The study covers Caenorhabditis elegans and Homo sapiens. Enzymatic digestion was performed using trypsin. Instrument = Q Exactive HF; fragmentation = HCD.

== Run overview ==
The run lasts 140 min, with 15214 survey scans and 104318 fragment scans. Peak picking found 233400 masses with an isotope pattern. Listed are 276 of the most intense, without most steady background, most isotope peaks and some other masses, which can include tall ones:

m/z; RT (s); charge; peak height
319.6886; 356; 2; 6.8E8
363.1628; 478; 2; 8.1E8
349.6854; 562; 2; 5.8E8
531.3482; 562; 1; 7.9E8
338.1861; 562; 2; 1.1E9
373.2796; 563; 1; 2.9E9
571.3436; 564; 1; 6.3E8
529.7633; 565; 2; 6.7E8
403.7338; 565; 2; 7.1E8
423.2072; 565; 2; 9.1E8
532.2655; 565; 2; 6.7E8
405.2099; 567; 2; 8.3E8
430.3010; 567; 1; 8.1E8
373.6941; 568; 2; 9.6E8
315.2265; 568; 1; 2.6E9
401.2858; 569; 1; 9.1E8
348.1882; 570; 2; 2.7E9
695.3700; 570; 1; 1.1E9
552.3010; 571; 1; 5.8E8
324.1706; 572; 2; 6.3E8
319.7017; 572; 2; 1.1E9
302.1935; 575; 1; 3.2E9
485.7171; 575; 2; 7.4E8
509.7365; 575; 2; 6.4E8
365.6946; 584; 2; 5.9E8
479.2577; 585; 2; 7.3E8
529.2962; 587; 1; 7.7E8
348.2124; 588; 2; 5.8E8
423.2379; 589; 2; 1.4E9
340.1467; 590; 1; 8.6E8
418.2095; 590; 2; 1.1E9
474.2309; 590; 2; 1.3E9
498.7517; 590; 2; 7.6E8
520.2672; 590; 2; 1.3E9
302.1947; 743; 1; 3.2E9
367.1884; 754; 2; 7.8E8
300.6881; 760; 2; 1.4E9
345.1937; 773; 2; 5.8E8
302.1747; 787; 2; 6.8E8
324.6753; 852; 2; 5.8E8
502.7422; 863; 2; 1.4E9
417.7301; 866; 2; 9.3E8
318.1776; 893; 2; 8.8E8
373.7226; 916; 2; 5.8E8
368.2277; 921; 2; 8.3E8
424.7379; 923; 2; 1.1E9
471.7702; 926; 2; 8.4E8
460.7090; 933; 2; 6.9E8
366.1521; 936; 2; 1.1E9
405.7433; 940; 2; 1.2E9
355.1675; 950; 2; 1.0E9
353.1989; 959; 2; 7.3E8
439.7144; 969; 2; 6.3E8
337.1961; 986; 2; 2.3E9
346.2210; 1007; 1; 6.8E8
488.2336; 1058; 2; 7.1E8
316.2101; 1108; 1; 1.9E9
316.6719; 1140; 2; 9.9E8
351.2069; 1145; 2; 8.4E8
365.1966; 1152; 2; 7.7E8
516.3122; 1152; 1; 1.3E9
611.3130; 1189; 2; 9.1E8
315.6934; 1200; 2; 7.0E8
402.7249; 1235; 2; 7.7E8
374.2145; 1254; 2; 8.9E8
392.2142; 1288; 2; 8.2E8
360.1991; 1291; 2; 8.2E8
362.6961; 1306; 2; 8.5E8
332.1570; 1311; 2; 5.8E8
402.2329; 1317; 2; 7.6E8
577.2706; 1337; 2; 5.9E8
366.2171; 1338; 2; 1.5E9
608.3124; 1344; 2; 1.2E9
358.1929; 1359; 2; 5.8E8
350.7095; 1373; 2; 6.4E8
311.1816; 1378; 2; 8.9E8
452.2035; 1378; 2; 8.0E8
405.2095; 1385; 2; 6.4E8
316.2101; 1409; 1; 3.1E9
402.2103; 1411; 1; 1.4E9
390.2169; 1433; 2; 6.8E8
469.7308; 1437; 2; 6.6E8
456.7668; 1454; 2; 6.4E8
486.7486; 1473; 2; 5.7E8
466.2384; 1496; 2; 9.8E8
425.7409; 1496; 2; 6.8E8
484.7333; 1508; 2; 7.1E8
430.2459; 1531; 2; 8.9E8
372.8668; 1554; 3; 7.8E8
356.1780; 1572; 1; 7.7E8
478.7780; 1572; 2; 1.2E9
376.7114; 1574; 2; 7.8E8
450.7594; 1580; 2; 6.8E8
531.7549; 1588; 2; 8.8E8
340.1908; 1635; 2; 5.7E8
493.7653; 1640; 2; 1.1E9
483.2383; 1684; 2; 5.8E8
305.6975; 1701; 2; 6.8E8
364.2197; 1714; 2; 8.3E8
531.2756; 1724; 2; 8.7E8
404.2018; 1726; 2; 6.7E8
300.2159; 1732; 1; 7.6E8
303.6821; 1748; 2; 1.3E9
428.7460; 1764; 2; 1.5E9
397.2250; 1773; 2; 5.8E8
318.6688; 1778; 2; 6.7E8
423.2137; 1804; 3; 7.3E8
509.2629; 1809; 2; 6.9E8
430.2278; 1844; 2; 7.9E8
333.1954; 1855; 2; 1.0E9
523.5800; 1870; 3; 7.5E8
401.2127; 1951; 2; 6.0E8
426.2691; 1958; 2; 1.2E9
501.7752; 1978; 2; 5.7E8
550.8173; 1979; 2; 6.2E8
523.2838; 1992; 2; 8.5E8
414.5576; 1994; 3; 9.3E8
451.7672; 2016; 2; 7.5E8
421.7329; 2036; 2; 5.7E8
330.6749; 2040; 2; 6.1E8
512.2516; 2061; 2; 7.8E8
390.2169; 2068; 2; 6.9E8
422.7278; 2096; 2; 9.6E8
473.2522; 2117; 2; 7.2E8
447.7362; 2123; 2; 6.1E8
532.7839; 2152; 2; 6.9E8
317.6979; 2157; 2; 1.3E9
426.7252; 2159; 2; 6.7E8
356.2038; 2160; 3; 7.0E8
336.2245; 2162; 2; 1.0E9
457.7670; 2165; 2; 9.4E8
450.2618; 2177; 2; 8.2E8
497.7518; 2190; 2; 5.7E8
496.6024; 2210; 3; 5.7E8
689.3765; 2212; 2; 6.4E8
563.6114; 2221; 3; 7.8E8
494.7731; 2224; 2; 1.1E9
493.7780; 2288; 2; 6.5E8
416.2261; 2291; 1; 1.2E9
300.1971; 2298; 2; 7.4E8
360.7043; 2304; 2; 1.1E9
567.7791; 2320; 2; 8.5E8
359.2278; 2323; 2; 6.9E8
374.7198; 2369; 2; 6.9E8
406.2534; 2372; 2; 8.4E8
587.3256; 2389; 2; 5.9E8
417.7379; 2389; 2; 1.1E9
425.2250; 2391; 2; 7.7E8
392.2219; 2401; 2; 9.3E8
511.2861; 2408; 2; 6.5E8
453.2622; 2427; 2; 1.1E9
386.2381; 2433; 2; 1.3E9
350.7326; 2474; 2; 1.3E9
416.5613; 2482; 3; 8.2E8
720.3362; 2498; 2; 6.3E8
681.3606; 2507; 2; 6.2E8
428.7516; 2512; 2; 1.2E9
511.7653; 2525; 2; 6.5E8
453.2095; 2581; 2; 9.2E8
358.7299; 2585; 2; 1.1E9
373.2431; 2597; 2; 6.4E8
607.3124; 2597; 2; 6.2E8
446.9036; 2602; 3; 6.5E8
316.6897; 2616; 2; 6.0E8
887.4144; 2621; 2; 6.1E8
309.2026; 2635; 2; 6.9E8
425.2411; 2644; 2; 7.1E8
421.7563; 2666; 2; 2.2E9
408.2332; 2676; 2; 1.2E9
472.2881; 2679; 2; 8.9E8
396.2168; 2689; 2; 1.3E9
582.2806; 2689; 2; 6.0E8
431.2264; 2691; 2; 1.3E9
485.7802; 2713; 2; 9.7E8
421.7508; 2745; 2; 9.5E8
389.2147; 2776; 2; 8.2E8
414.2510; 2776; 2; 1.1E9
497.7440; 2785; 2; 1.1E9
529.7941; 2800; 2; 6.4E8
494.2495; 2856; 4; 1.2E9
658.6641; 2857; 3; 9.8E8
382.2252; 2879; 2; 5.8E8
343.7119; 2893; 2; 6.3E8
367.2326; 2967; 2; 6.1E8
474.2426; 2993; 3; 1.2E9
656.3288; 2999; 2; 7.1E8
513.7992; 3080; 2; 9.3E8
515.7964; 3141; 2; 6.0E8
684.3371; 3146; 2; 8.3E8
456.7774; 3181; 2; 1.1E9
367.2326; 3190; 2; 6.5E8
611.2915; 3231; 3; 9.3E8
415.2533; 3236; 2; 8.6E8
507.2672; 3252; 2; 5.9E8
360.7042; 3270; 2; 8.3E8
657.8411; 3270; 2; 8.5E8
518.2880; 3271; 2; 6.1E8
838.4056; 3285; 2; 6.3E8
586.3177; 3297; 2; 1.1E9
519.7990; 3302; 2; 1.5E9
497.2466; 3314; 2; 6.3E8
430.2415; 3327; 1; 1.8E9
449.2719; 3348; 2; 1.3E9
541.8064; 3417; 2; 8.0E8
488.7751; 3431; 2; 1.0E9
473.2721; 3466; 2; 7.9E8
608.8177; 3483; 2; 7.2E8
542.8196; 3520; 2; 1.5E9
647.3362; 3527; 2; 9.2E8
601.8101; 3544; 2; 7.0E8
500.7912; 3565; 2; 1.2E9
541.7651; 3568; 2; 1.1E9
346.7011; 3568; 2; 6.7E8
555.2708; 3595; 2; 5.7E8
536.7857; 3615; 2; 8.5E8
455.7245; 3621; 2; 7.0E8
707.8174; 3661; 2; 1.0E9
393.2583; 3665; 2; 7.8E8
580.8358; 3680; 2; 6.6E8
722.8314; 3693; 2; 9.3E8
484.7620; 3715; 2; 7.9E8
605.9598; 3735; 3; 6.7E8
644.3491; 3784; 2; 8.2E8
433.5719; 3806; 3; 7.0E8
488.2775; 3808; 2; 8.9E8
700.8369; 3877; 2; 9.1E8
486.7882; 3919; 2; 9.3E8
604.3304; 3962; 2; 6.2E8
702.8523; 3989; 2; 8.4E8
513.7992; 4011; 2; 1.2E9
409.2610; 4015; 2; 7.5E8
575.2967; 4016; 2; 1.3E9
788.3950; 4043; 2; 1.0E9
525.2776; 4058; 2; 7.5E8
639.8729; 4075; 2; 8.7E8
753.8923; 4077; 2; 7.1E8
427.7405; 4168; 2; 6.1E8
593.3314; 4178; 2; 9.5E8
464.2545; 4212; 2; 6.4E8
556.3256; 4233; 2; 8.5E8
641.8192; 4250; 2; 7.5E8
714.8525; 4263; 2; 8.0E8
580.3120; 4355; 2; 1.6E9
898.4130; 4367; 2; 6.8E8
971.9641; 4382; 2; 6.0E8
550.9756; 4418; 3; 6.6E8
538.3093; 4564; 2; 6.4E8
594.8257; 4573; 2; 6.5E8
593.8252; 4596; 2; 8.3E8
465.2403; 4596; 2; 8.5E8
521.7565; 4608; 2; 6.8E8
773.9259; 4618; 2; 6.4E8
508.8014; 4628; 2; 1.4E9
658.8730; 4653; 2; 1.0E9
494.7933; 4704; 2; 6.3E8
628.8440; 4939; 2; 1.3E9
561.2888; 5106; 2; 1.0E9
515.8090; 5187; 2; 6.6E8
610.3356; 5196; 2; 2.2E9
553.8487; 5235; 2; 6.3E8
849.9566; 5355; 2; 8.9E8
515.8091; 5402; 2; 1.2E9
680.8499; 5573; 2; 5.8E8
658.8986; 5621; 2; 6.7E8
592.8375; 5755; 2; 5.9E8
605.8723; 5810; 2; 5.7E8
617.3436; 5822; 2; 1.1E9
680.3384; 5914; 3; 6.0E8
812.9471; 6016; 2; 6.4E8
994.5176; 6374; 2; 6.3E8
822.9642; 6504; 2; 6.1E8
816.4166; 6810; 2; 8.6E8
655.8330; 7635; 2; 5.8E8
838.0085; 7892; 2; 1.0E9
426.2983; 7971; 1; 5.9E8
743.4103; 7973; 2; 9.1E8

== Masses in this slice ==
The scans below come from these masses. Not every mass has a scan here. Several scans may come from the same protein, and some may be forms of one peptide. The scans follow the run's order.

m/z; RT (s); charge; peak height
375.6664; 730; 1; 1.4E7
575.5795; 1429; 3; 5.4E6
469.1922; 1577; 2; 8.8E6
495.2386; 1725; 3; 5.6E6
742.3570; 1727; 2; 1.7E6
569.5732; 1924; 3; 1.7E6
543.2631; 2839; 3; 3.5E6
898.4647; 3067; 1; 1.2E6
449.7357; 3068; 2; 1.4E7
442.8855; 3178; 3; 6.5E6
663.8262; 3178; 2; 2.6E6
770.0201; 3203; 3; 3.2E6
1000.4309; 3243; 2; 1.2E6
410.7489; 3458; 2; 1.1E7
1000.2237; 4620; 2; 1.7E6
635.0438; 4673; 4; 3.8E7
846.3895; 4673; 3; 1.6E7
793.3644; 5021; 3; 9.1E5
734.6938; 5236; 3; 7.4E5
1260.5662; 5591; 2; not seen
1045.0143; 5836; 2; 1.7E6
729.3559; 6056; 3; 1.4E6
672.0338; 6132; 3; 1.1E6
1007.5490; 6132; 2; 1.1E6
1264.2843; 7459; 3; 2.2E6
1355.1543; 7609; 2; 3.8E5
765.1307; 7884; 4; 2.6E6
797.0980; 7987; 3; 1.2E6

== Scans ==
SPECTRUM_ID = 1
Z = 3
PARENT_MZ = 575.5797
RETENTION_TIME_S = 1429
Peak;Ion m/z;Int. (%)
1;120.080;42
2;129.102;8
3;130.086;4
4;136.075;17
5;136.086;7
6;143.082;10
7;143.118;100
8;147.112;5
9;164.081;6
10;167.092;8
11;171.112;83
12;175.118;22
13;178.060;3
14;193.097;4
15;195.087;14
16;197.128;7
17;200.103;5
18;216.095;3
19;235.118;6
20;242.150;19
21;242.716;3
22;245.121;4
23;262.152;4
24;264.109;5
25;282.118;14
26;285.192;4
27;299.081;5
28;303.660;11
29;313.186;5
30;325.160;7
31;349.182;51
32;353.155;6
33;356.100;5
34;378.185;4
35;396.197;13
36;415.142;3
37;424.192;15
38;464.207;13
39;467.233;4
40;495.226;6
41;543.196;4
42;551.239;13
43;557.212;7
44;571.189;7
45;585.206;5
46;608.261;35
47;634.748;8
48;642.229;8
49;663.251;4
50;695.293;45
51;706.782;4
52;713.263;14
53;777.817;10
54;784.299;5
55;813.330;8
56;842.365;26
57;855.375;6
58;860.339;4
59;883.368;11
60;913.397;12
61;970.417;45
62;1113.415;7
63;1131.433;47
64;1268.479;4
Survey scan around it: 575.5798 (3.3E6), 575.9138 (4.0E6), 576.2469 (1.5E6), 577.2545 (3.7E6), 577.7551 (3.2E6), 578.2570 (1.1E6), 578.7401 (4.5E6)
Fragment assignments: nothing assigned
Top candidate: not identified

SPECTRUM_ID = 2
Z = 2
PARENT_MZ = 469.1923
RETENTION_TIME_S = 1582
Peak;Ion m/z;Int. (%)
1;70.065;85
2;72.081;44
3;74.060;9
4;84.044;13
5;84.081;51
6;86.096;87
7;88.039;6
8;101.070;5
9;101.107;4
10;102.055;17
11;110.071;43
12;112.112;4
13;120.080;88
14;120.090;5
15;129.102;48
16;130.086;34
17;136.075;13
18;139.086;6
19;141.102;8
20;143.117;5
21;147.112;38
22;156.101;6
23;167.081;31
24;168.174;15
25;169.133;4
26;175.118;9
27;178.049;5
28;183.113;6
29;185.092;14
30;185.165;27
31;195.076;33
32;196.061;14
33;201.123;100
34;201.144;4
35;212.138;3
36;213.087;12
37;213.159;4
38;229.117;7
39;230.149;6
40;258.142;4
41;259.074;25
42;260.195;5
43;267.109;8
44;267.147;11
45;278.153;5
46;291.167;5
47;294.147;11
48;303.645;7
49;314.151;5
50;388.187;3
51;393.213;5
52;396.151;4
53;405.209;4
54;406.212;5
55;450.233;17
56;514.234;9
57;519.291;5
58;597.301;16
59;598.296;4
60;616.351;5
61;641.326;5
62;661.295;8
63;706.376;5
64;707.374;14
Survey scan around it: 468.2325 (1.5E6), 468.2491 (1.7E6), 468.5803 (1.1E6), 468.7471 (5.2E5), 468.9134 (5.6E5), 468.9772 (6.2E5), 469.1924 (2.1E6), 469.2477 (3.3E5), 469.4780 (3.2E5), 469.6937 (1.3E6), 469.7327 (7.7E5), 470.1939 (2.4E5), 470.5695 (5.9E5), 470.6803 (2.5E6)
Fragment assignments: y1 +K at 147.112 | y2 +M[+15.9949] at 294.147 | y4 +GY at 514.234 | y5 +F at 661.295 | y1-H2O at 129.102 | y1-NH3 at 130.086 | y2-CH4SO at 230.149 | y3-CH4SO at 393.213 | y4-CH4SO at 450.233 | y5-CH4SO at 597.301 | b2-CH4SO at 213.087 | b2-H2O at 259.074 | a1 at 102.055 | a3 at 396.151 | E-H2O immonium at 84.044 | K-NH3 immonium at 84.081 | K immonium at 101.107 | F immonium at 120.080 | Y immonium at 136.075
Top candidate: EM[+15.9949]FGYM[+15.9949]K, probability 0.99
From: NADH dehydrogenase [ubiquinone] 1 subunit C2 (NDUFC2, O95298, Homo sapiens) (or a close relative)

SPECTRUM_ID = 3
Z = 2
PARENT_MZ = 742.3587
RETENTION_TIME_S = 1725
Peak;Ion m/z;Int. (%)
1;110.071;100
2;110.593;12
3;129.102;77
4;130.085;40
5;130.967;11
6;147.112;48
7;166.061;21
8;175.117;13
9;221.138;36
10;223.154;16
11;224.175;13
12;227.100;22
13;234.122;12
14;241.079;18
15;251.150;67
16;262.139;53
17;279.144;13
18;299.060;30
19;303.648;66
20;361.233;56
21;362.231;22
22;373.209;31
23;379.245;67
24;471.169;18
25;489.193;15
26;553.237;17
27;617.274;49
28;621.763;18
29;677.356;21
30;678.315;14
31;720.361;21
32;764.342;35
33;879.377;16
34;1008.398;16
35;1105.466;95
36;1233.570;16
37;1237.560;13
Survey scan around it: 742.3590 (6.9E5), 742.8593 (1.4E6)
Fragment assignments: y1 +K at 147.112 | y2 +D at 262.139 | y5 +PEE at 617.274 | y6 +F at 764.342 | y7 +D at 879.377 | y8 +E at 1008.398 | y9 +P at 1105.466 | y9^2+ at 553.237 | y10^2+ +H at 621.763 | y11^2+ +L at 678.315 | b3 +KLH at 379.245 | b6 +PED at 720.361 | y1-H2O at 129.102 | y1-NH3 at 130.085 | b2-H2O at 224.175 | b3-H2O at 361.233 | int(LH-CO) at 223.154 | int(PE) at 227.100 | int(LH) at 251.150 | int(PEED) at 471.169 | int(PEDF) at 489.193 | H immonium at 110.071
Top candidate: KLHPEDFPEEDK, probability 0.99
From: NADH dehydrogenase [ubiquinone] 1 subunit C2 (NDUFC2, O95298, Homo sapiens)

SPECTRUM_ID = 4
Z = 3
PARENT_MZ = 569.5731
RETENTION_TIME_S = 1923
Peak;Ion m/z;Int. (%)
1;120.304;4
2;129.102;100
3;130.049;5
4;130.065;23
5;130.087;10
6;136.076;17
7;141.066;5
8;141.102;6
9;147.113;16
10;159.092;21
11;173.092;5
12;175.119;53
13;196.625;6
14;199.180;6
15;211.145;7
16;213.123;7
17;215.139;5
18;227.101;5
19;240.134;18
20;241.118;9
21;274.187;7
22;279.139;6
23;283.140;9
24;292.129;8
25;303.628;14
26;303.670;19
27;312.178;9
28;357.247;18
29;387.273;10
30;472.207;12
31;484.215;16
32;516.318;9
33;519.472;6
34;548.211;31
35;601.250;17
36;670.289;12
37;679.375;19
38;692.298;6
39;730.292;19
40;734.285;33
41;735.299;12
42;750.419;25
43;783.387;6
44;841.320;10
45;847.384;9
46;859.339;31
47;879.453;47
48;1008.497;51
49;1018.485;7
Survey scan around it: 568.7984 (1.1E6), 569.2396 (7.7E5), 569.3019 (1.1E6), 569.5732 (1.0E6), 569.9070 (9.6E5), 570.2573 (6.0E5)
Fragment assignments: y1 +R at 175.119 | y2 +H at 312.178 | y3 +C[+57.0215] at 472.207 | y4 +E at 601.250 | y5 +E at 730.292 | y6 +E at 859.339 | b4 at 548.211 | b5 +W at 734.285 | b6 +I at 847.384 | y6-H2O at 841.320 | b4-CH4SO at 484.215 | b5-CH4SO at 670.289 | W immonium at 159.092
Top candidate: M[+15.9949]REDWIEEEC[+57.0215]HR at M+1, probability 0.99
From: Syntabulin (SYBU, Q9NX95, Homo sapiens)

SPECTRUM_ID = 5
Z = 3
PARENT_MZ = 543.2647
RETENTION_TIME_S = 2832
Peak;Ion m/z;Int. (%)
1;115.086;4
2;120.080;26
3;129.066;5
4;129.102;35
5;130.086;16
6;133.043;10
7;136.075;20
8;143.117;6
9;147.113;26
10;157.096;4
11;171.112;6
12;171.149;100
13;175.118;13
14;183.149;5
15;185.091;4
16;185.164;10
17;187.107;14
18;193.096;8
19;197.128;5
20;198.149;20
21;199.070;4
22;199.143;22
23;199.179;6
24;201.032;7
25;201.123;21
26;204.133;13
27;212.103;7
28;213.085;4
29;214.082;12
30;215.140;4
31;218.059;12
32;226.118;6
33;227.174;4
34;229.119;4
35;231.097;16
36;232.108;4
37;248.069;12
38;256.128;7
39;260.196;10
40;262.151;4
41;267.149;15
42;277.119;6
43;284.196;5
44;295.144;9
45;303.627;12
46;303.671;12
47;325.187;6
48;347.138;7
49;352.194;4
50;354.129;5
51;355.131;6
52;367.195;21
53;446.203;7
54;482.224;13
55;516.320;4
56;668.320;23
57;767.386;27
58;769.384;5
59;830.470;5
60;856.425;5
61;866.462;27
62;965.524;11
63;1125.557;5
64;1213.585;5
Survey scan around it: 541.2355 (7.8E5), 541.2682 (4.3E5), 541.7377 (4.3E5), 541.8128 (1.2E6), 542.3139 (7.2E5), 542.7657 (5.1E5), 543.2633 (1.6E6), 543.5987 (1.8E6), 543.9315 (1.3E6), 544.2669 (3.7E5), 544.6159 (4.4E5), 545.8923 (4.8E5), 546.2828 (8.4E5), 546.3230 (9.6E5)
Fragment assignments: y1 +K at 147.113 | y2 +G at 204.133 | y3 +Y at 367.195 | y4 +D at 482.224 | y5 +K[+58.0055] at 668.320 | y6 +V at 767.386 | y7 +V at 866.462 | y8 +V at 965.524 | y9 +C[+57.0215] at 1125.557 | b2 +VV at 199.143 | y1-H2O at 129.102 | y1-NH3 at 130.086 | y2-NH3 at 187.107 | a2 at 171.149 | int(VG) at 157.096 | int(GC[+57.0215]) at 218.059 | int(C[+57.0215]S) at 248.069 | int(SC[+57.0215]V) at 347.138 | int(SC[+57.0215]VV) at 446.203 | C(cam) immonium at 133.043 | Y immonium at 136.075
Top candidate: VVGC[+57.0215]SC[+57.0215]VVVK[+58.0055]DYGK, probability 0.75 / another sequence or form, probability 0.25
From: Small ribosomal subunit protein eS12 (RPS12, P25398, Homo sapiens), if the peptide is right

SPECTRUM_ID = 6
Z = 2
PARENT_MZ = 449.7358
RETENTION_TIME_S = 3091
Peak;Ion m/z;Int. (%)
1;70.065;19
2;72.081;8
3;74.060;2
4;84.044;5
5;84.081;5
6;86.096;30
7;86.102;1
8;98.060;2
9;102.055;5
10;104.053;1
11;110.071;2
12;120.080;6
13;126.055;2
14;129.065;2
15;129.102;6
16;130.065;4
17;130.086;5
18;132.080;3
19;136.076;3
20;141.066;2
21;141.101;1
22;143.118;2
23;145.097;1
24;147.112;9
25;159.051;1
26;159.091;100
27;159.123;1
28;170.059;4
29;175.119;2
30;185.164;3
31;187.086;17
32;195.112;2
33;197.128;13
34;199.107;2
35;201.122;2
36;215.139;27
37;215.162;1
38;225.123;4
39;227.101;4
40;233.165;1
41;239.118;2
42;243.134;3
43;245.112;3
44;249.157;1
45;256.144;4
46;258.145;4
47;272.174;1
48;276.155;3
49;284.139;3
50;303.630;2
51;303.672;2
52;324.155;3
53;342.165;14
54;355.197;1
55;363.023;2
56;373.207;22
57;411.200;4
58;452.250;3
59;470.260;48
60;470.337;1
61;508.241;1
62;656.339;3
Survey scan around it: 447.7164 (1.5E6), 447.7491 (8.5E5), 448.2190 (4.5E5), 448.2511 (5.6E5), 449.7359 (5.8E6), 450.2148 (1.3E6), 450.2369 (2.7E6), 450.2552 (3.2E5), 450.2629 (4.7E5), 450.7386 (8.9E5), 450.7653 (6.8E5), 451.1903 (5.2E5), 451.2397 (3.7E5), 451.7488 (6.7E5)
Fragment assignments: y1 +K at 147.112 | y2 +E at 276.155 | y3 +P at 373.207 | y4 +P at 470.260 | y5 +W at 656.339 | b2 +EL at 243.134 | y1-H2O at 129.102 | y1-NH3 at 130.086 | y2-H2O at 258.145 | y3-H2O at 355.197 | y4-H2O at 452.250 | b2-H2O at 225.123 | b3-H2O at 411.200 | a1 at 102.055 | a2 at 215.139 | int(PP) at 195.112 | int(PE-CO) at 199.107 | int(PE) at 227.101 | int(WP-CO) at 256.144 | int(WP) at 284.139 | int(PPE) at 324.155 | P immonium at 70.065 | E-H2O immonium at 84.044 | K-NH3 immonium at 84.081 | L/I immonium at 86.096 | W immonium at 159.091
Top candidate: ELWPPEK, probability 0.99
From: Protein PET100 homolog, mitochondrial (PET100, P0DJ07, Homo sapiens)

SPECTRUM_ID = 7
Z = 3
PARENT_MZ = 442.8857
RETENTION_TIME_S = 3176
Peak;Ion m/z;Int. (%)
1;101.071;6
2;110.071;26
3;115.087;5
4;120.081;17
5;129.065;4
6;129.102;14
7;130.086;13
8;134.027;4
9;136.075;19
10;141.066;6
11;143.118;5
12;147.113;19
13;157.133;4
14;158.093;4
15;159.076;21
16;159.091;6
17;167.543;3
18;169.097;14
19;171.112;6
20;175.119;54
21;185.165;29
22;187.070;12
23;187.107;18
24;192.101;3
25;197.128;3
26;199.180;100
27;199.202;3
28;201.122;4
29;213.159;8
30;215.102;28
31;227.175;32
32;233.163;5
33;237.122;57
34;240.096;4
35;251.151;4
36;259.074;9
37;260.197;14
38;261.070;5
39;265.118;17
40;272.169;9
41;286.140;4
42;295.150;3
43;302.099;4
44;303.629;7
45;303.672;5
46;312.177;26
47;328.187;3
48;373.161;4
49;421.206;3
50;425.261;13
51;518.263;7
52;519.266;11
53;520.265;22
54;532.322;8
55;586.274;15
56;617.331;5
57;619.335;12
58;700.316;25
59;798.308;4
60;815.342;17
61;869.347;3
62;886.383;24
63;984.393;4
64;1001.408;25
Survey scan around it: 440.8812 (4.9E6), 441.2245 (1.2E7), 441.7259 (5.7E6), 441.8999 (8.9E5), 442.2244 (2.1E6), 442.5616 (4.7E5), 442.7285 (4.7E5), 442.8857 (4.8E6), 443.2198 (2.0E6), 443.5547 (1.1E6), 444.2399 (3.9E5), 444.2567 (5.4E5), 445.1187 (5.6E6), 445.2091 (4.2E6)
Fragment assignments: y1 +R at 175.119 | y2 +H at 312.177 | y3 +L at 425.261 | y5 +N[+0.9840]C[+57.0215] at 700.316 | y6 +D at 815.342 | y7 +A at 886.383 | y8 +D at 1001.408 | b2 +LL at 227.175 | y1-NH3 at 158.093 | y2-NH3 at 295.150 | y7-NH3 at 869.347 | a2 at 199.180 | int(DA-CO) at 159.076 | int(LV-CO) at 185.165 | int(DA) at 187.070 | int(VD-CO) at 187.107 | int(LV) at 213.159 | int(VD) at 215.102 | int(LH) at 251.151 | int(VDA) at 286.140 | int(DAD) at 302.099 | int(LVD) at 328.187 | H immonium at 110.071
Top candidate: LLVDADN[+0.9840]C[+57.0215]LHR, probability 0.95
From: Constitutive coactivator of PPAR-gamma-like protein 1 (FAM120A, Q9NZB2, Homo sapiens)

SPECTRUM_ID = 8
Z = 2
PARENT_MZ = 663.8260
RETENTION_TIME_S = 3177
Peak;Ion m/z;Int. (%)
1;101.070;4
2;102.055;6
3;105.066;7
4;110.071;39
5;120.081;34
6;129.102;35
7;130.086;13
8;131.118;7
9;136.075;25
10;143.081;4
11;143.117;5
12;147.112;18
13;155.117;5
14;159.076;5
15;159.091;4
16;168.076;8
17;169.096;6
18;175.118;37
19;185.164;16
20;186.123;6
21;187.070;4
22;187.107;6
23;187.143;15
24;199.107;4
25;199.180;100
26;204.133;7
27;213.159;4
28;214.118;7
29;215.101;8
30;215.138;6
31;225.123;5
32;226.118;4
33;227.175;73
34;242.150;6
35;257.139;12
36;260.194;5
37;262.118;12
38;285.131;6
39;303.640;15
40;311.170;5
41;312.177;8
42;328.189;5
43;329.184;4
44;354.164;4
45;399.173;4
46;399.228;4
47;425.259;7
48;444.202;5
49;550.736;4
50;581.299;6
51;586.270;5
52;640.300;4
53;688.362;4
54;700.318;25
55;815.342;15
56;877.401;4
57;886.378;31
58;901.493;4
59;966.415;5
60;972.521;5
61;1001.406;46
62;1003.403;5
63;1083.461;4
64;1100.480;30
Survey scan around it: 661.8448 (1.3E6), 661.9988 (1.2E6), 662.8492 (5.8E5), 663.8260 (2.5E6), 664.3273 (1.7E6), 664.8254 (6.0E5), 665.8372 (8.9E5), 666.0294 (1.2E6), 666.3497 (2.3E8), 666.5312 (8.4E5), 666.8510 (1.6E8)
Same neutral mass as scan 7, in a different charge state and at about the same time. The peaks in common include scan 7's b2, y1, y2, y3, y5, y6, y7 and y8.
Fragment assignments: y1 +R at 175.118 | y2 +H at 312.177 | y3 +L at 425.259 | y5 +N[+0.9840]C[+57.0215] at 700.318 | y6 +D at 815.342 | y7 +A at 886.378 | y8 +D at 1001.406 | y9 +V at 1100.480 | y9^2+ at 550.736 | b2 +LL at 227.175 | y6-H2O^2+ at 399.173 | y9-NH3 at 1083.461 | a2 at 199.180 | int(DA-CO) at 159.076 | int(LV-CO) at 185.164 | int(DA) at 187.070 | int(VD-CO) at 187.107 | int(LV) at 213.159 | int(VD) at 215.101 | H immonium at 110.071
Top candidate: LLVDADN[+0.9840]C[+57.0215]LHR, probability 0.98
From: Constitutive coactivator of PPAR-gamma-like protein 1 (FAM120A, Q9NZB2, Homo sapiens)

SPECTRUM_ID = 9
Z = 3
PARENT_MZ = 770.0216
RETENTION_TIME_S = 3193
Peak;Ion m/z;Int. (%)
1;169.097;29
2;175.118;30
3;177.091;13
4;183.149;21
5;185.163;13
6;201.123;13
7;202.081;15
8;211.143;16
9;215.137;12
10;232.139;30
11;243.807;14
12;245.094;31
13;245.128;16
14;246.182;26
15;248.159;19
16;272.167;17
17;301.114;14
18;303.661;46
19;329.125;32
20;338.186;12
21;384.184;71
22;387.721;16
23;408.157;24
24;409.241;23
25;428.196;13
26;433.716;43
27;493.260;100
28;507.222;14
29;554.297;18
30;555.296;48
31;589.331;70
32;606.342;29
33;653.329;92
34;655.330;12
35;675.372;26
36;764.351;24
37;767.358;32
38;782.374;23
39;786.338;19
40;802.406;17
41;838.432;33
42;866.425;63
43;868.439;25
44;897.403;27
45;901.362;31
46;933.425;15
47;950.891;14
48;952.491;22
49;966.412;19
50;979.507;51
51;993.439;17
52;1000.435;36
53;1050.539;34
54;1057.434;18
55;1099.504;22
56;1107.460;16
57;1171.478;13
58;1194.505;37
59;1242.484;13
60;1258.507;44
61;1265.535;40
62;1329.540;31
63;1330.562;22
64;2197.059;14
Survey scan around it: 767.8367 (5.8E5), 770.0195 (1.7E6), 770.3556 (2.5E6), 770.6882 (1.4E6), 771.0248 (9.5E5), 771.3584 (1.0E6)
Fragment assignments: y2 +VK at 246.182 | y3 +Y at 409.241 | y5 +PM[+15.9949] at 653.329 | y6 +E at 782.374 | y7 +D at 897.403 | y8 +C[+57.0215] at 1057.434 | y9 +N at 1171.478 | y10 +S at 1258.507 | y11 +A at 1329.540 | b6 at 767.358 | b6^2+ at 384.184 | b7 +V at 866.425 | b7^2+ at 433.716 | b8 +L at 979.507 | b9 +A at 1050.539 | y5-CH4SO at 589.331 | y10-CH4SO at 1194.505 | y11-CH4SO at 1265.535 | a7 at 838.432 | p-NH3^3+ at 764.351 | int(PM[+15.9949]Y) at 408.157 | int(PM[+15.9949]YV) at 507.222
Top candidate: RQ[+0.9840]AHLC[+57.0215]VLASNC[+57.0215]DEPM[+15.9949]YVK, probability 0.30 / another sequence or form, probability 0.70
From: Small ribosomal subunit protein eS12 (RPS12, P25398, Homo sapiens), if the peptide is right

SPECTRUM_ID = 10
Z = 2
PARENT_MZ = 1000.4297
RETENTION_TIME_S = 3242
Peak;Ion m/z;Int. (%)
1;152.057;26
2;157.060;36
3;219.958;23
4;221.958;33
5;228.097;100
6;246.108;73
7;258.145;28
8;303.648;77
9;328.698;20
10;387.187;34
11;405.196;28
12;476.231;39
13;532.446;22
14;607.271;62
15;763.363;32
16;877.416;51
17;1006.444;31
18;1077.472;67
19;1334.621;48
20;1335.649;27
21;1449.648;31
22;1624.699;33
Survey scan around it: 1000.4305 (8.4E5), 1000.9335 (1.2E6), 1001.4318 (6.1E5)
Fragment assignments: y3 +EEK at 405.196 | y4 +A at 476.231 | y5 +M at 607.271 | y7 +GV at 763.363 | y8 +N at 877.416 | y9 +E at 1006.444 | y10 +A at 1077.472 | y13 +GSL at 1334.621 | y14 +D at 1449.648 | b3 +SSA at 246.108 | y2-H2O at 258.145 | y3-H2O at 387.187 | b2-H2O at 157.060 | b3-H2O at 228.097
Top candidate: SSAMSSDGSLAENGVMAEEK, probability 0.99
From: Constitutive coactivator of PPAR-gamma-like protein 1 (FAM120A, Q9NZB2, Homo sapiens)

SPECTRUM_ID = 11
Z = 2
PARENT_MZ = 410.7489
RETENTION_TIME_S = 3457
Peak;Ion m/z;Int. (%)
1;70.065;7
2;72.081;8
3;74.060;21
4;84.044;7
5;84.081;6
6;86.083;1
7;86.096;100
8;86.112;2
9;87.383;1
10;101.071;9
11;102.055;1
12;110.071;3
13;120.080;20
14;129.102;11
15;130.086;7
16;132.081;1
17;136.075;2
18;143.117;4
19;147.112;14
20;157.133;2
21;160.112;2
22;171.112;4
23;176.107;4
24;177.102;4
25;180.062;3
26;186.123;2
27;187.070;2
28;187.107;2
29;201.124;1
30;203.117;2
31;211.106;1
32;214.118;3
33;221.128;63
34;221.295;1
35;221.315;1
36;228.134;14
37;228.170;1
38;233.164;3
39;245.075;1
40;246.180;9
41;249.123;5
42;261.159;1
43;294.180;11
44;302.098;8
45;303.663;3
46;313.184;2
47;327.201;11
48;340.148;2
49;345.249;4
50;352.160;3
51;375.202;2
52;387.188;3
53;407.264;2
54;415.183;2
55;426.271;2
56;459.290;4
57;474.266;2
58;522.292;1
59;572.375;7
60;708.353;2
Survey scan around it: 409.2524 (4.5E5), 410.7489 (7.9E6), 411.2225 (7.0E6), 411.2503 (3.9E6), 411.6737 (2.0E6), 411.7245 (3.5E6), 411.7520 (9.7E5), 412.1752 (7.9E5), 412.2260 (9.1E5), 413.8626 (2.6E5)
Fragment assignments: y1 +K at 147.112 | y2 +V at 246.180 | y3 +V at 345.249 | y4 +N at 459.290 | y5 +I at 572.375 | b2 +TF at 249.123 | y1-H2O at 129.102 | y1-NH3 at 130.086 | y2-H2O at 228.170 | a1 at 74.060 | a2 at 221.128 | int(NV-CO) at 186.123 | int(NV) at 214.118 | int(IN) at 228.134 | int(FI-CO) at 233.164 | int(FI) at 261.159 | int(NVV) at 313.184 | int(INV) at 327.201 | int(FIN) at 375.202 | int(INVV) at 426.271 | int(FINV) at 474.266 | V immonium at 72.081 | K-NH3 immonium at 84.081 | L/I immonium at 86.096 | F immonium at 120.080
Top candidate: TFINVVK, probability 0.99
From: Mitochondrial ornithine transporter 1 (SLC25A15, Q9Y619, Homo sapiens)
Probable second peptide in the scan: LGEDIFK (2+, m/z 411.22): b2 at 171.112 | y2 at 294.180 | y3 at 407.264 | b4 at 415.183 | y4 at 522.292 | y6 at 708.353

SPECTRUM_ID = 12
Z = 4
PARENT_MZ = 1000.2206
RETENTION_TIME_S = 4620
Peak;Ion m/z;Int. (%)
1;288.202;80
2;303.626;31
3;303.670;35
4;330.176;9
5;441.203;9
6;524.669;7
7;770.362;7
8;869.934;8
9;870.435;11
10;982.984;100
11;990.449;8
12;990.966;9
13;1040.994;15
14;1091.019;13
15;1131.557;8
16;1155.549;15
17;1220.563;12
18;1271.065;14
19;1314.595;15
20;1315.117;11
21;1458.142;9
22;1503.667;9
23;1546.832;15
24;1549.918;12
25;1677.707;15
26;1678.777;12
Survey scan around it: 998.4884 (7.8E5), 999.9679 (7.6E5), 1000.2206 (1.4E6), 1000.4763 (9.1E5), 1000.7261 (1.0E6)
Fragment assignments: nothing assigned
Top candidate: none found

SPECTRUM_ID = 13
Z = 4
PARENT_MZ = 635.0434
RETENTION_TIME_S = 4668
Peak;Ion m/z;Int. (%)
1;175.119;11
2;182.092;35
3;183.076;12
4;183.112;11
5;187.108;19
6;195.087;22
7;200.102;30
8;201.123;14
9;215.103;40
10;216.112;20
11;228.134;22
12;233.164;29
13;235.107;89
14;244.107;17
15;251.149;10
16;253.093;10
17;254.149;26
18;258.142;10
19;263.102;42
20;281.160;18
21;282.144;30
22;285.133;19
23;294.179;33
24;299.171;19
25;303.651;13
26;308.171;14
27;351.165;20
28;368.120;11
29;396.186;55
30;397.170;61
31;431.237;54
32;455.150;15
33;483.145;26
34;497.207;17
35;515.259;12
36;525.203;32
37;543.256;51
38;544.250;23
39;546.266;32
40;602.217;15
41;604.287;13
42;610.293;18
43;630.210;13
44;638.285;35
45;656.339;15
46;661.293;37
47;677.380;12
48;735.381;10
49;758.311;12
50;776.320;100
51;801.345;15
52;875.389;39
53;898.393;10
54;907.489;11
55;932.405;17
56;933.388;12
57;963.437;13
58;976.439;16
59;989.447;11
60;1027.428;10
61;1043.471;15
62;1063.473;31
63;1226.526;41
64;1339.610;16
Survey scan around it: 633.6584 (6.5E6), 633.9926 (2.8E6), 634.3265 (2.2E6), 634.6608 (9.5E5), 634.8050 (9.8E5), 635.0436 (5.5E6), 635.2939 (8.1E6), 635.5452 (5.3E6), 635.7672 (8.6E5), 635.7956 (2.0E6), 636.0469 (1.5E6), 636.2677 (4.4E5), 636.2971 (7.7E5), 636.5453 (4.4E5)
Fragment assignments: y2 +FK at 294.179 | y3 +H at 431.237 | y4 +D at 546.266 | y5 +D at 661.293 | y6 +D at 776.320 | y7 +V at 875.389 | y8 +T at 976.439 | y9 +S at 1063.473 | y10 +Y at 1226.526 | y11 +I at 1339.610 | y16^2+ at 932.405 | b2 +QA at 200.102 | b3 +V at 299.171 | y6-H2O at 758.311 | b2-H2O at 182.092 | b2-NH3 at 183.076 | b3-H2O at 281.160 | b3-NH3 at 282.144 | b4-H2O at 396.186 | b4-NH3 at 397.170 | b5-H2O at 543.256 | b6-H2O at 656.339 | b10-H2O at 1043.471 | int(LS-H2O) at 183.112 | int(VD-CO) at 187.108 | int(GH) at 195.087 | int(LS) at 201.123 | int(VD) at 215.103 | int(DF-CO) at 235.107 | int(HI) at 251.149 | int(DH) at 253.093 | int(DF) at 263.102 | int(HF) at 285.133 | int(GHI) at 308.171 | int(DDH) at 368.120 | int(DDDH) at 483.145
Top candidate: QAVDFLSNEGHIYSTVDDDHFK, probability 0.99
From: Replication protein A 32 kDa subunit (RPA2, P15927, Homo sapiens)

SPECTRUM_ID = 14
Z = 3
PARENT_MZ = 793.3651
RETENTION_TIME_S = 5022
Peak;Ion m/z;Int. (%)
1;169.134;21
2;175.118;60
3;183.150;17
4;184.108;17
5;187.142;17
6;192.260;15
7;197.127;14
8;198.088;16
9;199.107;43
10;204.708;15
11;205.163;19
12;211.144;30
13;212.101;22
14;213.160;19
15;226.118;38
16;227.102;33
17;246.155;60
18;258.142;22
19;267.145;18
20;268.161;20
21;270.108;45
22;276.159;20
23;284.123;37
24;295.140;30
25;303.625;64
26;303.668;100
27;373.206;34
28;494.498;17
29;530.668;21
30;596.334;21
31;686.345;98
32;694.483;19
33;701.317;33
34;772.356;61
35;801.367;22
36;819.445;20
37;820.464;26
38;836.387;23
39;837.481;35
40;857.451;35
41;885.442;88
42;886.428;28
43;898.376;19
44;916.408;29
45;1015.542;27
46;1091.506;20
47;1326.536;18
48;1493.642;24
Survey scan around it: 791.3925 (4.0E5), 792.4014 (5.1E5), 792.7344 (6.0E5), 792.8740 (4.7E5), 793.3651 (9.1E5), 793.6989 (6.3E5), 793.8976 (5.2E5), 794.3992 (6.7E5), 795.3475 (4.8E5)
Fragment assignments: y1 +R at 175.118 | y2 +A at 246.155 | y6 at 686.345 | y7 +D at 801.367 | y8 +D at 916.408 | y13 at 1493.642 | b6 at 701.317 | b7 +A at 772.356 | b8 +L at 885.442 | y8-H2O at 898.376 | a8 at 857.451 | int(PEG) at 284.123
Top candidate: RENTAEALPEGFFDDPEVDAR, probability 0.90
From: Zinc finger protein 830 (ZNF830, Q96NB3, Homo sapiens)

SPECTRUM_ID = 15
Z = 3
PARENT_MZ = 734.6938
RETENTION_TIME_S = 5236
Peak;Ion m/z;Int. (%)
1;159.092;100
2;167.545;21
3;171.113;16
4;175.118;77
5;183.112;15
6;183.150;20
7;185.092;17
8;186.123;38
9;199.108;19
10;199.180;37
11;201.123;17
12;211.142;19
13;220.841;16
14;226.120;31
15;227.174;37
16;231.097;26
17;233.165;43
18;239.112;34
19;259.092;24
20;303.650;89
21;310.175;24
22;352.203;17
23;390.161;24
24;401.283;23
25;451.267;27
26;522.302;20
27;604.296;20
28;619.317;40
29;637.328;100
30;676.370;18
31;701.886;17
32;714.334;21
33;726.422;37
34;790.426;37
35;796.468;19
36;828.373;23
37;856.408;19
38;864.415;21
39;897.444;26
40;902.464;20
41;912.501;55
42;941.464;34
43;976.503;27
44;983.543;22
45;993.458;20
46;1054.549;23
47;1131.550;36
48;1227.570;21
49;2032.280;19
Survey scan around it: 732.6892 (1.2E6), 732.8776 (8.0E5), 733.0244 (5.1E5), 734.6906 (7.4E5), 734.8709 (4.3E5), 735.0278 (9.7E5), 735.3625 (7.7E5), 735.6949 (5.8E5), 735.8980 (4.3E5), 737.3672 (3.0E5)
Fragment assignments: y1 +R at 175.118 | y3 +LL at 401.283 | y5 +QM[+15.9949] at 676.370 | y6 +N at 790.426 | y7 +W at 976.503 | b2 +HT at 239.112 | b3 +L at 352.203 | b4 +V at 451.267 | b5 +A at 522.302 | b6 +D at 637.328 | b8 +PY at 897.444 | y6-CH4SO at 726.422 | y7-CH4SO at 912.501 | y8-CH4SO at 983.543 | b6-H2O at 619.317 | W immonium at 159.092
Top candidate: HTLVADPYEEAWNQM[+15.9949]LLR, probability 0.99
From: Sodium/hydrogen exchanger 1 (SLC9A1, P19634, Homo sapiens)

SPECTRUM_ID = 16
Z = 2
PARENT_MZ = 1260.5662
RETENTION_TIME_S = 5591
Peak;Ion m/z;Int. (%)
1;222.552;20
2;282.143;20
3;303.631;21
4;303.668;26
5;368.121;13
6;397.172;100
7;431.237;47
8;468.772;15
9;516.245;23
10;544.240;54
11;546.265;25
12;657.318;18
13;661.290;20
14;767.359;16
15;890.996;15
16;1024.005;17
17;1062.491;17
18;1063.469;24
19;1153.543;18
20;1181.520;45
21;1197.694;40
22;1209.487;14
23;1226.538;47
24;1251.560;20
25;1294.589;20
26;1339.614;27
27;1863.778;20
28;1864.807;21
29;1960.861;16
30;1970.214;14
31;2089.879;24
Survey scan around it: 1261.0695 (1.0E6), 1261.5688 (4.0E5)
Relative to scan 13, this peptide measures about 17.03 Da lighter. The peaks in common include that scan's y3, y4, y5, y9, y10 and y11. Shifted by that mass: scan 13's b3 to 282.143.
Fragment assignments: y3 +HFK at 431.237 | y4 +D at 546.265 | y5 +D at 661.290 | y9 at 1063.469 | y10 +Y at 1226.538 | y11 +I at 1339.614 | y13^2+ +GH at 767.359 | y16 +SNE at 1863.778 | y18^2+ +FL at 1062.491 | b3 +[-17.0265]-QAV at 282.143 | b4 +D at 397.172 | b5 +F at 544.240 | b6 +L at 657.318 | b11 at 1181.520 | b12 +I at 1294.589 | b19 at 2089.879 | y10-NH3 at 1209.487 | a5 at 516.245 | p-H2O^2+ at 1251.560 | int(DDH) at 368.121
Top candidate: [-17.0265]-QAVDFLSNEGHIYSTVDDDHFK, probability 0.99
From: Replication protein A 32 kDa subunit (RPA2, P15927, Homo sapiens)

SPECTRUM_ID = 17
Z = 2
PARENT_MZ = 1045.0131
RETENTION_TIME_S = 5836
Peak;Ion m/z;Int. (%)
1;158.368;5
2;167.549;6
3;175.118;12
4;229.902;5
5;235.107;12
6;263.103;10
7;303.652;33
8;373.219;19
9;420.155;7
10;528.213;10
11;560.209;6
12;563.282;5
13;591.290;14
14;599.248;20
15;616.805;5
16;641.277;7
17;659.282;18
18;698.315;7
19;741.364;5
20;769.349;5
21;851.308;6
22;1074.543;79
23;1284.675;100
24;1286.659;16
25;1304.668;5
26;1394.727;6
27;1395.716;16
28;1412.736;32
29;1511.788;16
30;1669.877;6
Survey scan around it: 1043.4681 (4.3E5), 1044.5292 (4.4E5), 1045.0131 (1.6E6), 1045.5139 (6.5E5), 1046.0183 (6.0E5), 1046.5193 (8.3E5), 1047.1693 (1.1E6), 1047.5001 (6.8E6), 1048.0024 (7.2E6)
Fragment assignments: y1 +R at 175.118 | y3 +PT at 373.219 | y5 +SM at 591.290 | y9 at 1074.543 | y11 +PI at 1284.675 | y12 +Q at 1412.736 | y15 +GTV at 1669.877 | b4 at 420.155 | y12-H2O at 1394.727 | y12-NH3 at 1395.716 | b6-H2O at 560.209 | b7-H2O at 659.282
Top candidate: GSQM[+15.9949]GTVQPIPC[+57.0215]LLSMPTR, probability 0.90
From: Constitutive coactivator of PPAR-gamma-like protein 1 (FAM120A, Q9NZB2, Homo sapiens)

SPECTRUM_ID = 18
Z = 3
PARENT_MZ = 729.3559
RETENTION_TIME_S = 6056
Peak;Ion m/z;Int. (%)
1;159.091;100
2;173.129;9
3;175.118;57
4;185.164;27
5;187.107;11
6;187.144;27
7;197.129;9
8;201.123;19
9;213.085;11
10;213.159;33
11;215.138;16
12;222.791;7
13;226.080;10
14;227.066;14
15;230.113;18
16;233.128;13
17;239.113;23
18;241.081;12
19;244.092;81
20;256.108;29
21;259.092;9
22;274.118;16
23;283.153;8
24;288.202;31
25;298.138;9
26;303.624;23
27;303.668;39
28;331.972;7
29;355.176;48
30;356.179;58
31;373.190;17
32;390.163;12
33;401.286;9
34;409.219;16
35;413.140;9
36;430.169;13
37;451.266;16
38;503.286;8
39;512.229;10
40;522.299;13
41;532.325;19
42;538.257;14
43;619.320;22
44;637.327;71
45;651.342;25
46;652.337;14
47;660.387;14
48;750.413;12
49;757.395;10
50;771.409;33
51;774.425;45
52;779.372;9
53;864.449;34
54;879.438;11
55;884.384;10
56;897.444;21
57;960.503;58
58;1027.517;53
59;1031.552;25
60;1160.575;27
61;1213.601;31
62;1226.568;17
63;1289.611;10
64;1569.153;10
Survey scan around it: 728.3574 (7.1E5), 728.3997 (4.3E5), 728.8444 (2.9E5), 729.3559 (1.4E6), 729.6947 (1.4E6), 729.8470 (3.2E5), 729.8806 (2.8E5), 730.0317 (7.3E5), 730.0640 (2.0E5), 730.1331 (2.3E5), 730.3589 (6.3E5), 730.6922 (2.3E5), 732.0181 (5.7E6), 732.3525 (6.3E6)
Relative to scan 15, this peptide measures about 16.01 Da lighter. The peaks in common include scan 15's b2, b4, b5, b6, b8, y1 and y3. Moved by the same mass: that scan's y6 to 774.425, y7 to 960.503.
Fragment assignments: y1 +R at 175.118 | y2 +L at 288.202 | y3 +L at 401.286 | y4 +M at 532.325 | y5 +Q at 660.387 | y6 +N at 774.425 | y7 +W at 960.503 | y8 +A at 1031.552 | y9 +E at 1160.575 | y10 +E at 1289.611 | b2 +HT at 239.113 | b4 +LV at 451.266 | b5 +A at 522.299 | b6 +D at 637.327 | b8 +PY at 897.444 | b11 +EEA at 1226.568 | y6-NH3 at 757.395 | b6-H2O at 619.320 | b8-H2O at 879.438 | b15-H2O^2+ at 884.384 | int(LV-CO) at 185.164 | int(TL-CO) at 187.144 | int(TL-H2O) at 197.129 | int(DP) at 213.085 | int(LV) at 213.159 | int(TL) at 215.138 | int(EE-H2O) at 241.081 | int(EE) at 259.092 | int(QML) at 373.190 | int(PYE) at 390.163 | W immonium at 159.091
Top candidate: HTLVADPYEEAWNQMLLR, probability 0.90
From: Sodium/hydrogen exchanger 1 (SLC9A1, P19634, Homo sapiens)

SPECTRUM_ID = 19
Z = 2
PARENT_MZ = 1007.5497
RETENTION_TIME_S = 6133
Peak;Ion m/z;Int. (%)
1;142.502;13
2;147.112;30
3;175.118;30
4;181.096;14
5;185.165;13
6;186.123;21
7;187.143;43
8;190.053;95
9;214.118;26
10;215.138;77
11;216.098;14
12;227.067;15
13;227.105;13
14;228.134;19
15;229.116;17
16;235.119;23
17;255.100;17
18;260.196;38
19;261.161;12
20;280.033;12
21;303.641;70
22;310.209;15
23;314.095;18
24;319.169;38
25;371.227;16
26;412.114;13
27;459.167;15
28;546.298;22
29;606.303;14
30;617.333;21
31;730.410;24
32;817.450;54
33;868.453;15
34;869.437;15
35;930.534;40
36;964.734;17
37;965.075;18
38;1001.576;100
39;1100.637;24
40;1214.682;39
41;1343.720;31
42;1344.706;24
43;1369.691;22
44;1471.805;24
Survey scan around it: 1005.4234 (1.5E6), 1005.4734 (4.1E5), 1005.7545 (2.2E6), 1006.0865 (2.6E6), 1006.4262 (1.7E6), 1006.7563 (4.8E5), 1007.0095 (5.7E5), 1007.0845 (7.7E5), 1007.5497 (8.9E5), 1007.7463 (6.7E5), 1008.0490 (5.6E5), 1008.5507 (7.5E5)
Fragment assignments: y1 +R at 175.118 | y3 +SG at 319.169 | y5 +NI at 546.298 | y6 +A at 617.333 | y8 +SL at 817.450 | y9 +L at 930.534 | y10 +A at 1001.576 | y11 +V at 1100.637 | y12 +N at 1214.682 | y13 +E at 1343.720 | b2 +TL at 215.138 | b3-H2O at 310.209 | a2 at 187.143 | int(NV-CO) at 186.123 | int(NV) at 214.118 | int(NT) at 216.098 | int(LN) at 228.134 | int(VALS) at 371.227
Top candidate: TLLNTQENVALSLANISGR, probability 0.99
From: Mitoferrin-1 (SLC25A37, Q9NYZ2, Homo sapiens)

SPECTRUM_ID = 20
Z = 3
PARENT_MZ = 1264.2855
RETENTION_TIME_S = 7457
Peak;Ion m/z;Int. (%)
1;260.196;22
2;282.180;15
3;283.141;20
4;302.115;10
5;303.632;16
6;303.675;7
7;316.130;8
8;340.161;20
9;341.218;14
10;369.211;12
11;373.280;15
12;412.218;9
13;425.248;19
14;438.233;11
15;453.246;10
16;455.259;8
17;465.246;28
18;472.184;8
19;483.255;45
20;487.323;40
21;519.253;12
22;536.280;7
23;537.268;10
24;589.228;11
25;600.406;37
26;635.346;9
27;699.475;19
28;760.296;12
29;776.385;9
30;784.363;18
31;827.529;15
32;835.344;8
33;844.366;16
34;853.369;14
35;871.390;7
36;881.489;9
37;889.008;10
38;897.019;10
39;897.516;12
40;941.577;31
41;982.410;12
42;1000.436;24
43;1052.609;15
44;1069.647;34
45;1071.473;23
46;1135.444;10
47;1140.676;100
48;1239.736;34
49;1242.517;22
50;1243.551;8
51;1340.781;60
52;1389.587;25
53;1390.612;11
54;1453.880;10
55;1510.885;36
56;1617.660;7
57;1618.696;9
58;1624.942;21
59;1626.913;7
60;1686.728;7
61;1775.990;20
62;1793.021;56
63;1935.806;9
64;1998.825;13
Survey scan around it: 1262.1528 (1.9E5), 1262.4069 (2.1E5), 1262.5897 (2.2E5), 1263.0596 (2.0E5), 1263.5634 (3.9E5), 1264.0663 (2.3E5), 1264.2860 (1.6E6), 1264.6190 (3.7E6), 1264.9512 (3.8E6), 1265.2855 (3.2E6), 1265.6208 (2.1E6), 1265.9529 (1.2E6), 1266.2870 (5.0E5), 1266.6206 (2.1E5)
Fragment assignments: y2 +IK at 260.196 | y3 +L at 373.280 | y4 +N at 487.323 | y5 +L at 600.406 | y6 +V at 699.475 | y7 +Q at 827.529 | y8 +N at 941.577 | y9 +Q at 1069.647 | y10 +A at 1140.676 | y11 +V at 1239.736 | y12 +T at 1340.781 | y13 +L at 1453.880 | y14 +G at 1510.885 | y15 +N at 1624.942 | y17 +PA at 1793.021 | y17^2+ at 897.019 | b3 +API at 282.180 | b4 +S at 369.211 | b5 +N at 483.255 | b8 +PGM[+15.9949] at 784.363 | b9 +S at 871.390 | b10 +E at 1000.436 | b11 +A at 1071.473 | b20 at 1998.825 | y9-NH3 at 1052.609 | y17-NH3 at 1775.990 | b5-H2O at 465.246 | b18-H2O at 1686.728 | a4 at 341.218 | a5 at 455.259 | int(PAN) at 283.141 | int(PGM[+15.9949]) at 302.115 | int(M[+15.9949]PA) at 316.130 | int(PANG) at 340.161 | int(PISN) at 412.218 | int(PANGL) at 453.246 | int(PGM[+15.9949]SEA) at 589.228 | y17^2+ isotope at 897.516
Top candidate: APISNPGM[+15.9949]SEAGNFGGNSFM[+15.9949]PANGLTVAQNQVLNLIK, probability 0.99
From: Replication protein A 32 kDa subunit (RPA2, P15927, Homo sapiens)

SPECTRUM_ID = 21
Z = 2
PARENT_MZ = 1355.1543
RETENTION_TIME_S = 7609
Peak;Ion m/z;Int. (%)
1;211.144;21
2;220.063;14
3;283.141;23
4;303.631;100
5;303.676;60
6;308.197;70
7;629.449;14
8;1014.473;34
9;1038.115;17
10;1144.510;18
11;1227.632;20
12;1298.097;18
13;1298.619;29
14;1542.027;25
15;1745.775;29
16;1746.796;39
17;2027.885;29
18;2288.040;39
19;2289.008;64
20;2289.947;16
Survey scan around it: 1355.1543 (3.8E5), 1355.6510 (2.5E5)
Fragment assignments: y8 at 1014.473 | y14 at 1746.796 | y19 at 2289.008 | y22^2+ +PPI at 1298.619 | b2 +LP at 211.144 | b3 +P at 308.197 | int(PNA) at 283.141
Top candidate: LPPIPYPNAPC[+57.0215]FNN[+0.9840]VAEYESFLR, probability 0.30 / LPPIPYPNAPC[+57.0215]FN[+0.9840]NVAEYESFLR, probability 0.25 / LPPIPYPNAPC[+57.0215]FNNVAEYESFLR at M+1, probability 0.15 / LPPIPYPN[+0.9840]APC[+57.0215]FNNVAEYESFLR, probability 0.10 / another sequence or form, probability 0.20
From: U7 snRNA-associated Sm-like protein LSm11 (LSM11, P83369, Homo sapiens)

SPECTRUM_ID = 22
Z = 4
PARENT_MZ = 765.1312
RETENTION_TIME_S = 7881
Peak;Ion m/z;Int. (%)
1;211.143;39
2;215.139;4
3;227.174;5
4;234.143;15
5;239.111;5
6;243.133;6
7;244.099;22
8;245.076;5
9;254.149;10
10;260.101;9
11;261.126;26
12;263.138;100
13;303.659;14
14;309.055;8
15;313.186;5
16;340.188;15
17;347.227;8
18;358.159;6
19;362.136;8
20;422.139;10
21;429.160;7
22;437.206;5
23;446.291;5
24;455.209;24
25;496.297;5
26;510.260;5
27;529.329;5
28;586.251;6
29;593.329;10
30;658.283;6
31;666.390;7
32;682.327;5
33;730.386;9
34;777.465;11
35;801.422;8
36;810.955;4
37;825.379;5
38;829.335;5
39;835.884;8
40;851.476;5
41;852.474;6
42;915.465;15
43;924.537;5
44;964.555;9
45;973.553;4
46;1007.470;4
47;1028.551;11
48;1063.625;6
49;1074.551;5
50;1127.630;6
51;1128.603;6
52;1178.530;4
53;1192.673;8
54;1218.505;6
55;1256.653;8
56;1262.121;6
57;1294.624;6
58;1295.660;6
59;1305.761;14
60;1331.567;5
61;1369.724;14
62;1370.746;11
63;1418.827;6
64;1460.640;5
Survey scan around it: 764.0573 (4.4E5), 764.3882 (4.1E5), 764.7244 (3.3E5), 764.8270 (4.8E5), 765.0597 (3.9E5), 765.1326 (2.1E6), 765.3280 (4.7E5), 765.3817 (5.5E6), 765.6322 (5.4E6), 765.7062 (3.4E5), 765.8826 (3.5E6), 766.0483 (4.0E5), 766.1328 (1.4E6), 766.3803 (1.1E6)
Fragment assignments: y2 +SK at 234.143 | y3 +L at 347.227 | y4 +V at 446.291 | y5 +M[+15.9949] at 593.329 | y6 +H at 730.386 | y7 +A at 801.422 | y8 +N at 915.465 | y9 +I at 1028.551 | y10 +V at 1127.630 | y11 +E at 1256.653 | y12 +L at 1369.724 | b2 +IM[+15.9949] at 261.126 | y4-NH3^2+ at 215.139 | y5-CH4SO at 529.329 | y6-CH4SO at 666.390 | y9-CH4SO at 964.555 | y10-CH4SO at 1063.625 | y13-CH4SO at 1418.827 | b10-H2O at 1218.505 | b14-H2O^2+ at 835.884 | int(LED) at 358.159 | int(PLED) at 455.209 | int(PLEDM) at 586.251
Top candidate: IM[+15.9949]PLEDMNEFTTHILEVINAHM[+15.9949]VLSK, probability 0.90
From: Replication protein A 32 kDa subunit (RPA2, P15927, Homo sapiens)

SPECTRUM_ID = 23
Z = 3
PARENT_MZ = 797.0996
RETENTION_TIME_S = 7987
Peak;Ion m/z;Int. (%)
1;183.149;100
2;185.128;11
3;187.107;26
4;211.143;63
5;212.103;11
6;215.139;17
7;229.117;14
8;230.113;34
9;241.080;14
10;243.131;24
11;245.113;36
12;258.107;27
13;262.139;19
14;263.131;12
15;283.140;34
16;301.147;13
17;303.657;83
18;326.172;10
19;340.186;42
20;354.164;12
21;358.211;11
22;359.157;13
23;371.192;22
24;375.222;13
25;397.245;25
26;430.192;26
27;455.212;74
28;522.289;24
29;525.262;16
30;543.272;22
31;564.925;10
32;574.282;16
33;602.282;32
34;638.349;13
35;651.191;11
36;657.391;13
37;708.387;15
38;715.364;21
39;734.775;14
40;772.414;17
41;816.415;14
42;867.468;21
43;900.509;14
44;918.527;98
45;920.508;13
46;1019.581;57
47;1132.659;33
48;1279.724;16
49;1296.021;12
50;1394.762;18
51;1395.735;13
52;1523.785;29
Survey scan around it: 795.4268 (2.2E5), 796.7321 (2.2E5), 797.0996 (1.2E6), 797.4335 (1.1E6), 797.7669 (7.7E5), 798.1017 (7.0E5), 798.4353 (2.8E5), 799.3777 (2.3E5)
Fragment assignments: y2 +DK at 262.139 | y3 +L at 375.222 | y4 +F at 522.289 | y5 +K[+58.0055] at 708.387 | y7 +PL at 918.527 | y8 +T at 1019.581 | y9 +I at 1132.659 | y10 +F at 1279.724 | y11 +D at 1394.762 | y12 +E at 1523.785 | y14^2+ +PI at 867.468 | b3 +ATQ at 301.147 | b4 +E at 430.192 | b5 +L at 543.272 | y2-NH3 at 245.113 | y7-H2O at 900.509 | b3-H2O at 283.140 | b5-H2O at 525.262 | b6-H2O at 638.349 | int(PIE) at 340.186 | int(TQE) at 359.157 | int(QEL) at 371.192 | int(PLK[+58.0055]) at 397.245 | int(PIED) at 455.212 | int(PIEDF) at 602.282 | int(PLK[+58.0055]FL) at 657.391 | int(PIEDFI) at 715.364
Top candidate: ATQELIPIEDFITPLK[+58.0055]FLDK, probability 0.75 / another sequence or form, probability 0.25
From: Large ribosomal subunit protein mL40 (MRPL40, Q9NQ50, Homo sapiens), if the peptide is right

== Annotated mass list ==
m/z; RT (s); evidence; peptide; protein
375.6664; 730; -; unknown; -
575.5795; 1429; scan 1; unknown; -
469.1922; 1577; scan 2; EM[+15.9949]FGYM[+15.9949]K; NDUFC2 (or a close relative)
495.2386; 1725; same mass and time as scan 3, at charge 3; KLHPEDFPEEDK; NDUFC2
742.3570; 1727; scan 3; KLHPEDFPEEDK; NDUFC2
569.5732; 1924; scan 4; M[+15.9949]REDWIEEEC[+57.0215]HR at M+1; SYBU
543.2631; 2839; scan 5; VVGC[+57.0215]SC[+57.0215]VVVK[+58.0055]DYGK (uncertain); RPS12, if the peptide is right
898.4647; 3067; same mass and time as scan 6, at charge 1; ELWPPEK; PET100
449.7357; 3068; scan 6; ELWPPEK; PET100
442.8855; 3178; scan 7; LLVDADN[+0.9840]C[+57.0215]LHR; FAM120A
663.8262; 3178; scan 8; LLVDADN[+0.9840]C[+57.0215]LHR; FAM120A
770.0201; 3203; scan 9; RQ[+0.9840]AHLC[+57.0215]VLASNC[+57.0215]DEPM[+15.9949]YVK (only a guess); RPS12, if the peptide is right
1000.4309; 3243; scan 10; SSAMSSDGSLAENGVMAEEK; FAM120A
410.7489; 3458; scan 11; TFINVVK; SLC25A15
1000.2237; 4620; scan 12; unknown; -
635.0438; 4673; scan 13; QAVDFLSNEGHIYSTVDDDHFK; RPA2
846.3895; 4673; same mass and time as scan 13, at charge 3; QAVDFLSNEGHIYSTVDDDHFK; RPA2
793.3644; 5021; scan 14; RENTAEALPEGFFDDPEVDAR; ZNF830
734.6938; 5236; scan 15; HTLVADPYEEAWNQM[+15.9949]LLR; SLC9A1
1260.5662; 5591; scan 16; [-17.0265]-QAVDFLSNEGHIYSTVDDDHFK; RPA2
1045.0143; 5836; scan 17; GSQM[+15.9949]GTVQPIPC[+57.0215]LLSMPTR; FAM120A
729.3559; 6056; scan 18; HTLVADPYEEAWNQMLLR; SLC9A1
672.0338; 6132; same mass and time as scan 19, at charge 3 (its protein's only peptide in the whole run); TLLNTQENVALSLANISGR; SLC25A37 (rests on one peptide)
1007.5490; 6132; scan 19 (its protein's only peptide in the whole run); TLLNTQENVALSLANISGR; SLC25A37 (rests on one peptide)
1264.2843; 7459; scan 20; APISNPGM[+15.9949]SEAGNFGGNSFM[+15.9949]PANGLTVAQNQVLNLIK; RPA2
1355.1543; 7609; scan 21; LPPIPYPNAPC[+57.0215]FNN[+0.9840]VAEYESFLR (modification uncertain); LSM11
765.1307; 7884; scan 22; IM[+15.9949]PLEDMNEFTTHILEVINAHM[+15.9949]VLSK; RPA2
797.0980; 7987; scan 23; ATQELIPIEDFITPLK[+58.0055]FLDK (uncertain); MRPL40, if the peptide is right

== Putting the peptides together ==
- Scans 2 and 3: 2 peptides of NADH dehydrogenase [ubiquinone] 1 subunit C2 (NDUFC2, O95298, Homo sapiens). These scans cover residues 88-105 of its 119 residues. 1 of the peptides could also come from a close relative.
- Scans 7, 8, 10 and 17: 3 peptides of Constitutive coactivator of PPAR-gamma-like protein 1 (FAM120A, Q9NZB2, Homo sapiens). These scans cover residues 46-56, 520-538 and 1040-1059 of its 1118 residues.
- Scans 13, 16, 20 and 22: 3 peptides of Replication protein A 32 kDa subunit (RPA2, P15927, Homo sapiens). These scans cover residues 146-171, 181-217 and 244-265 of its 270 residues.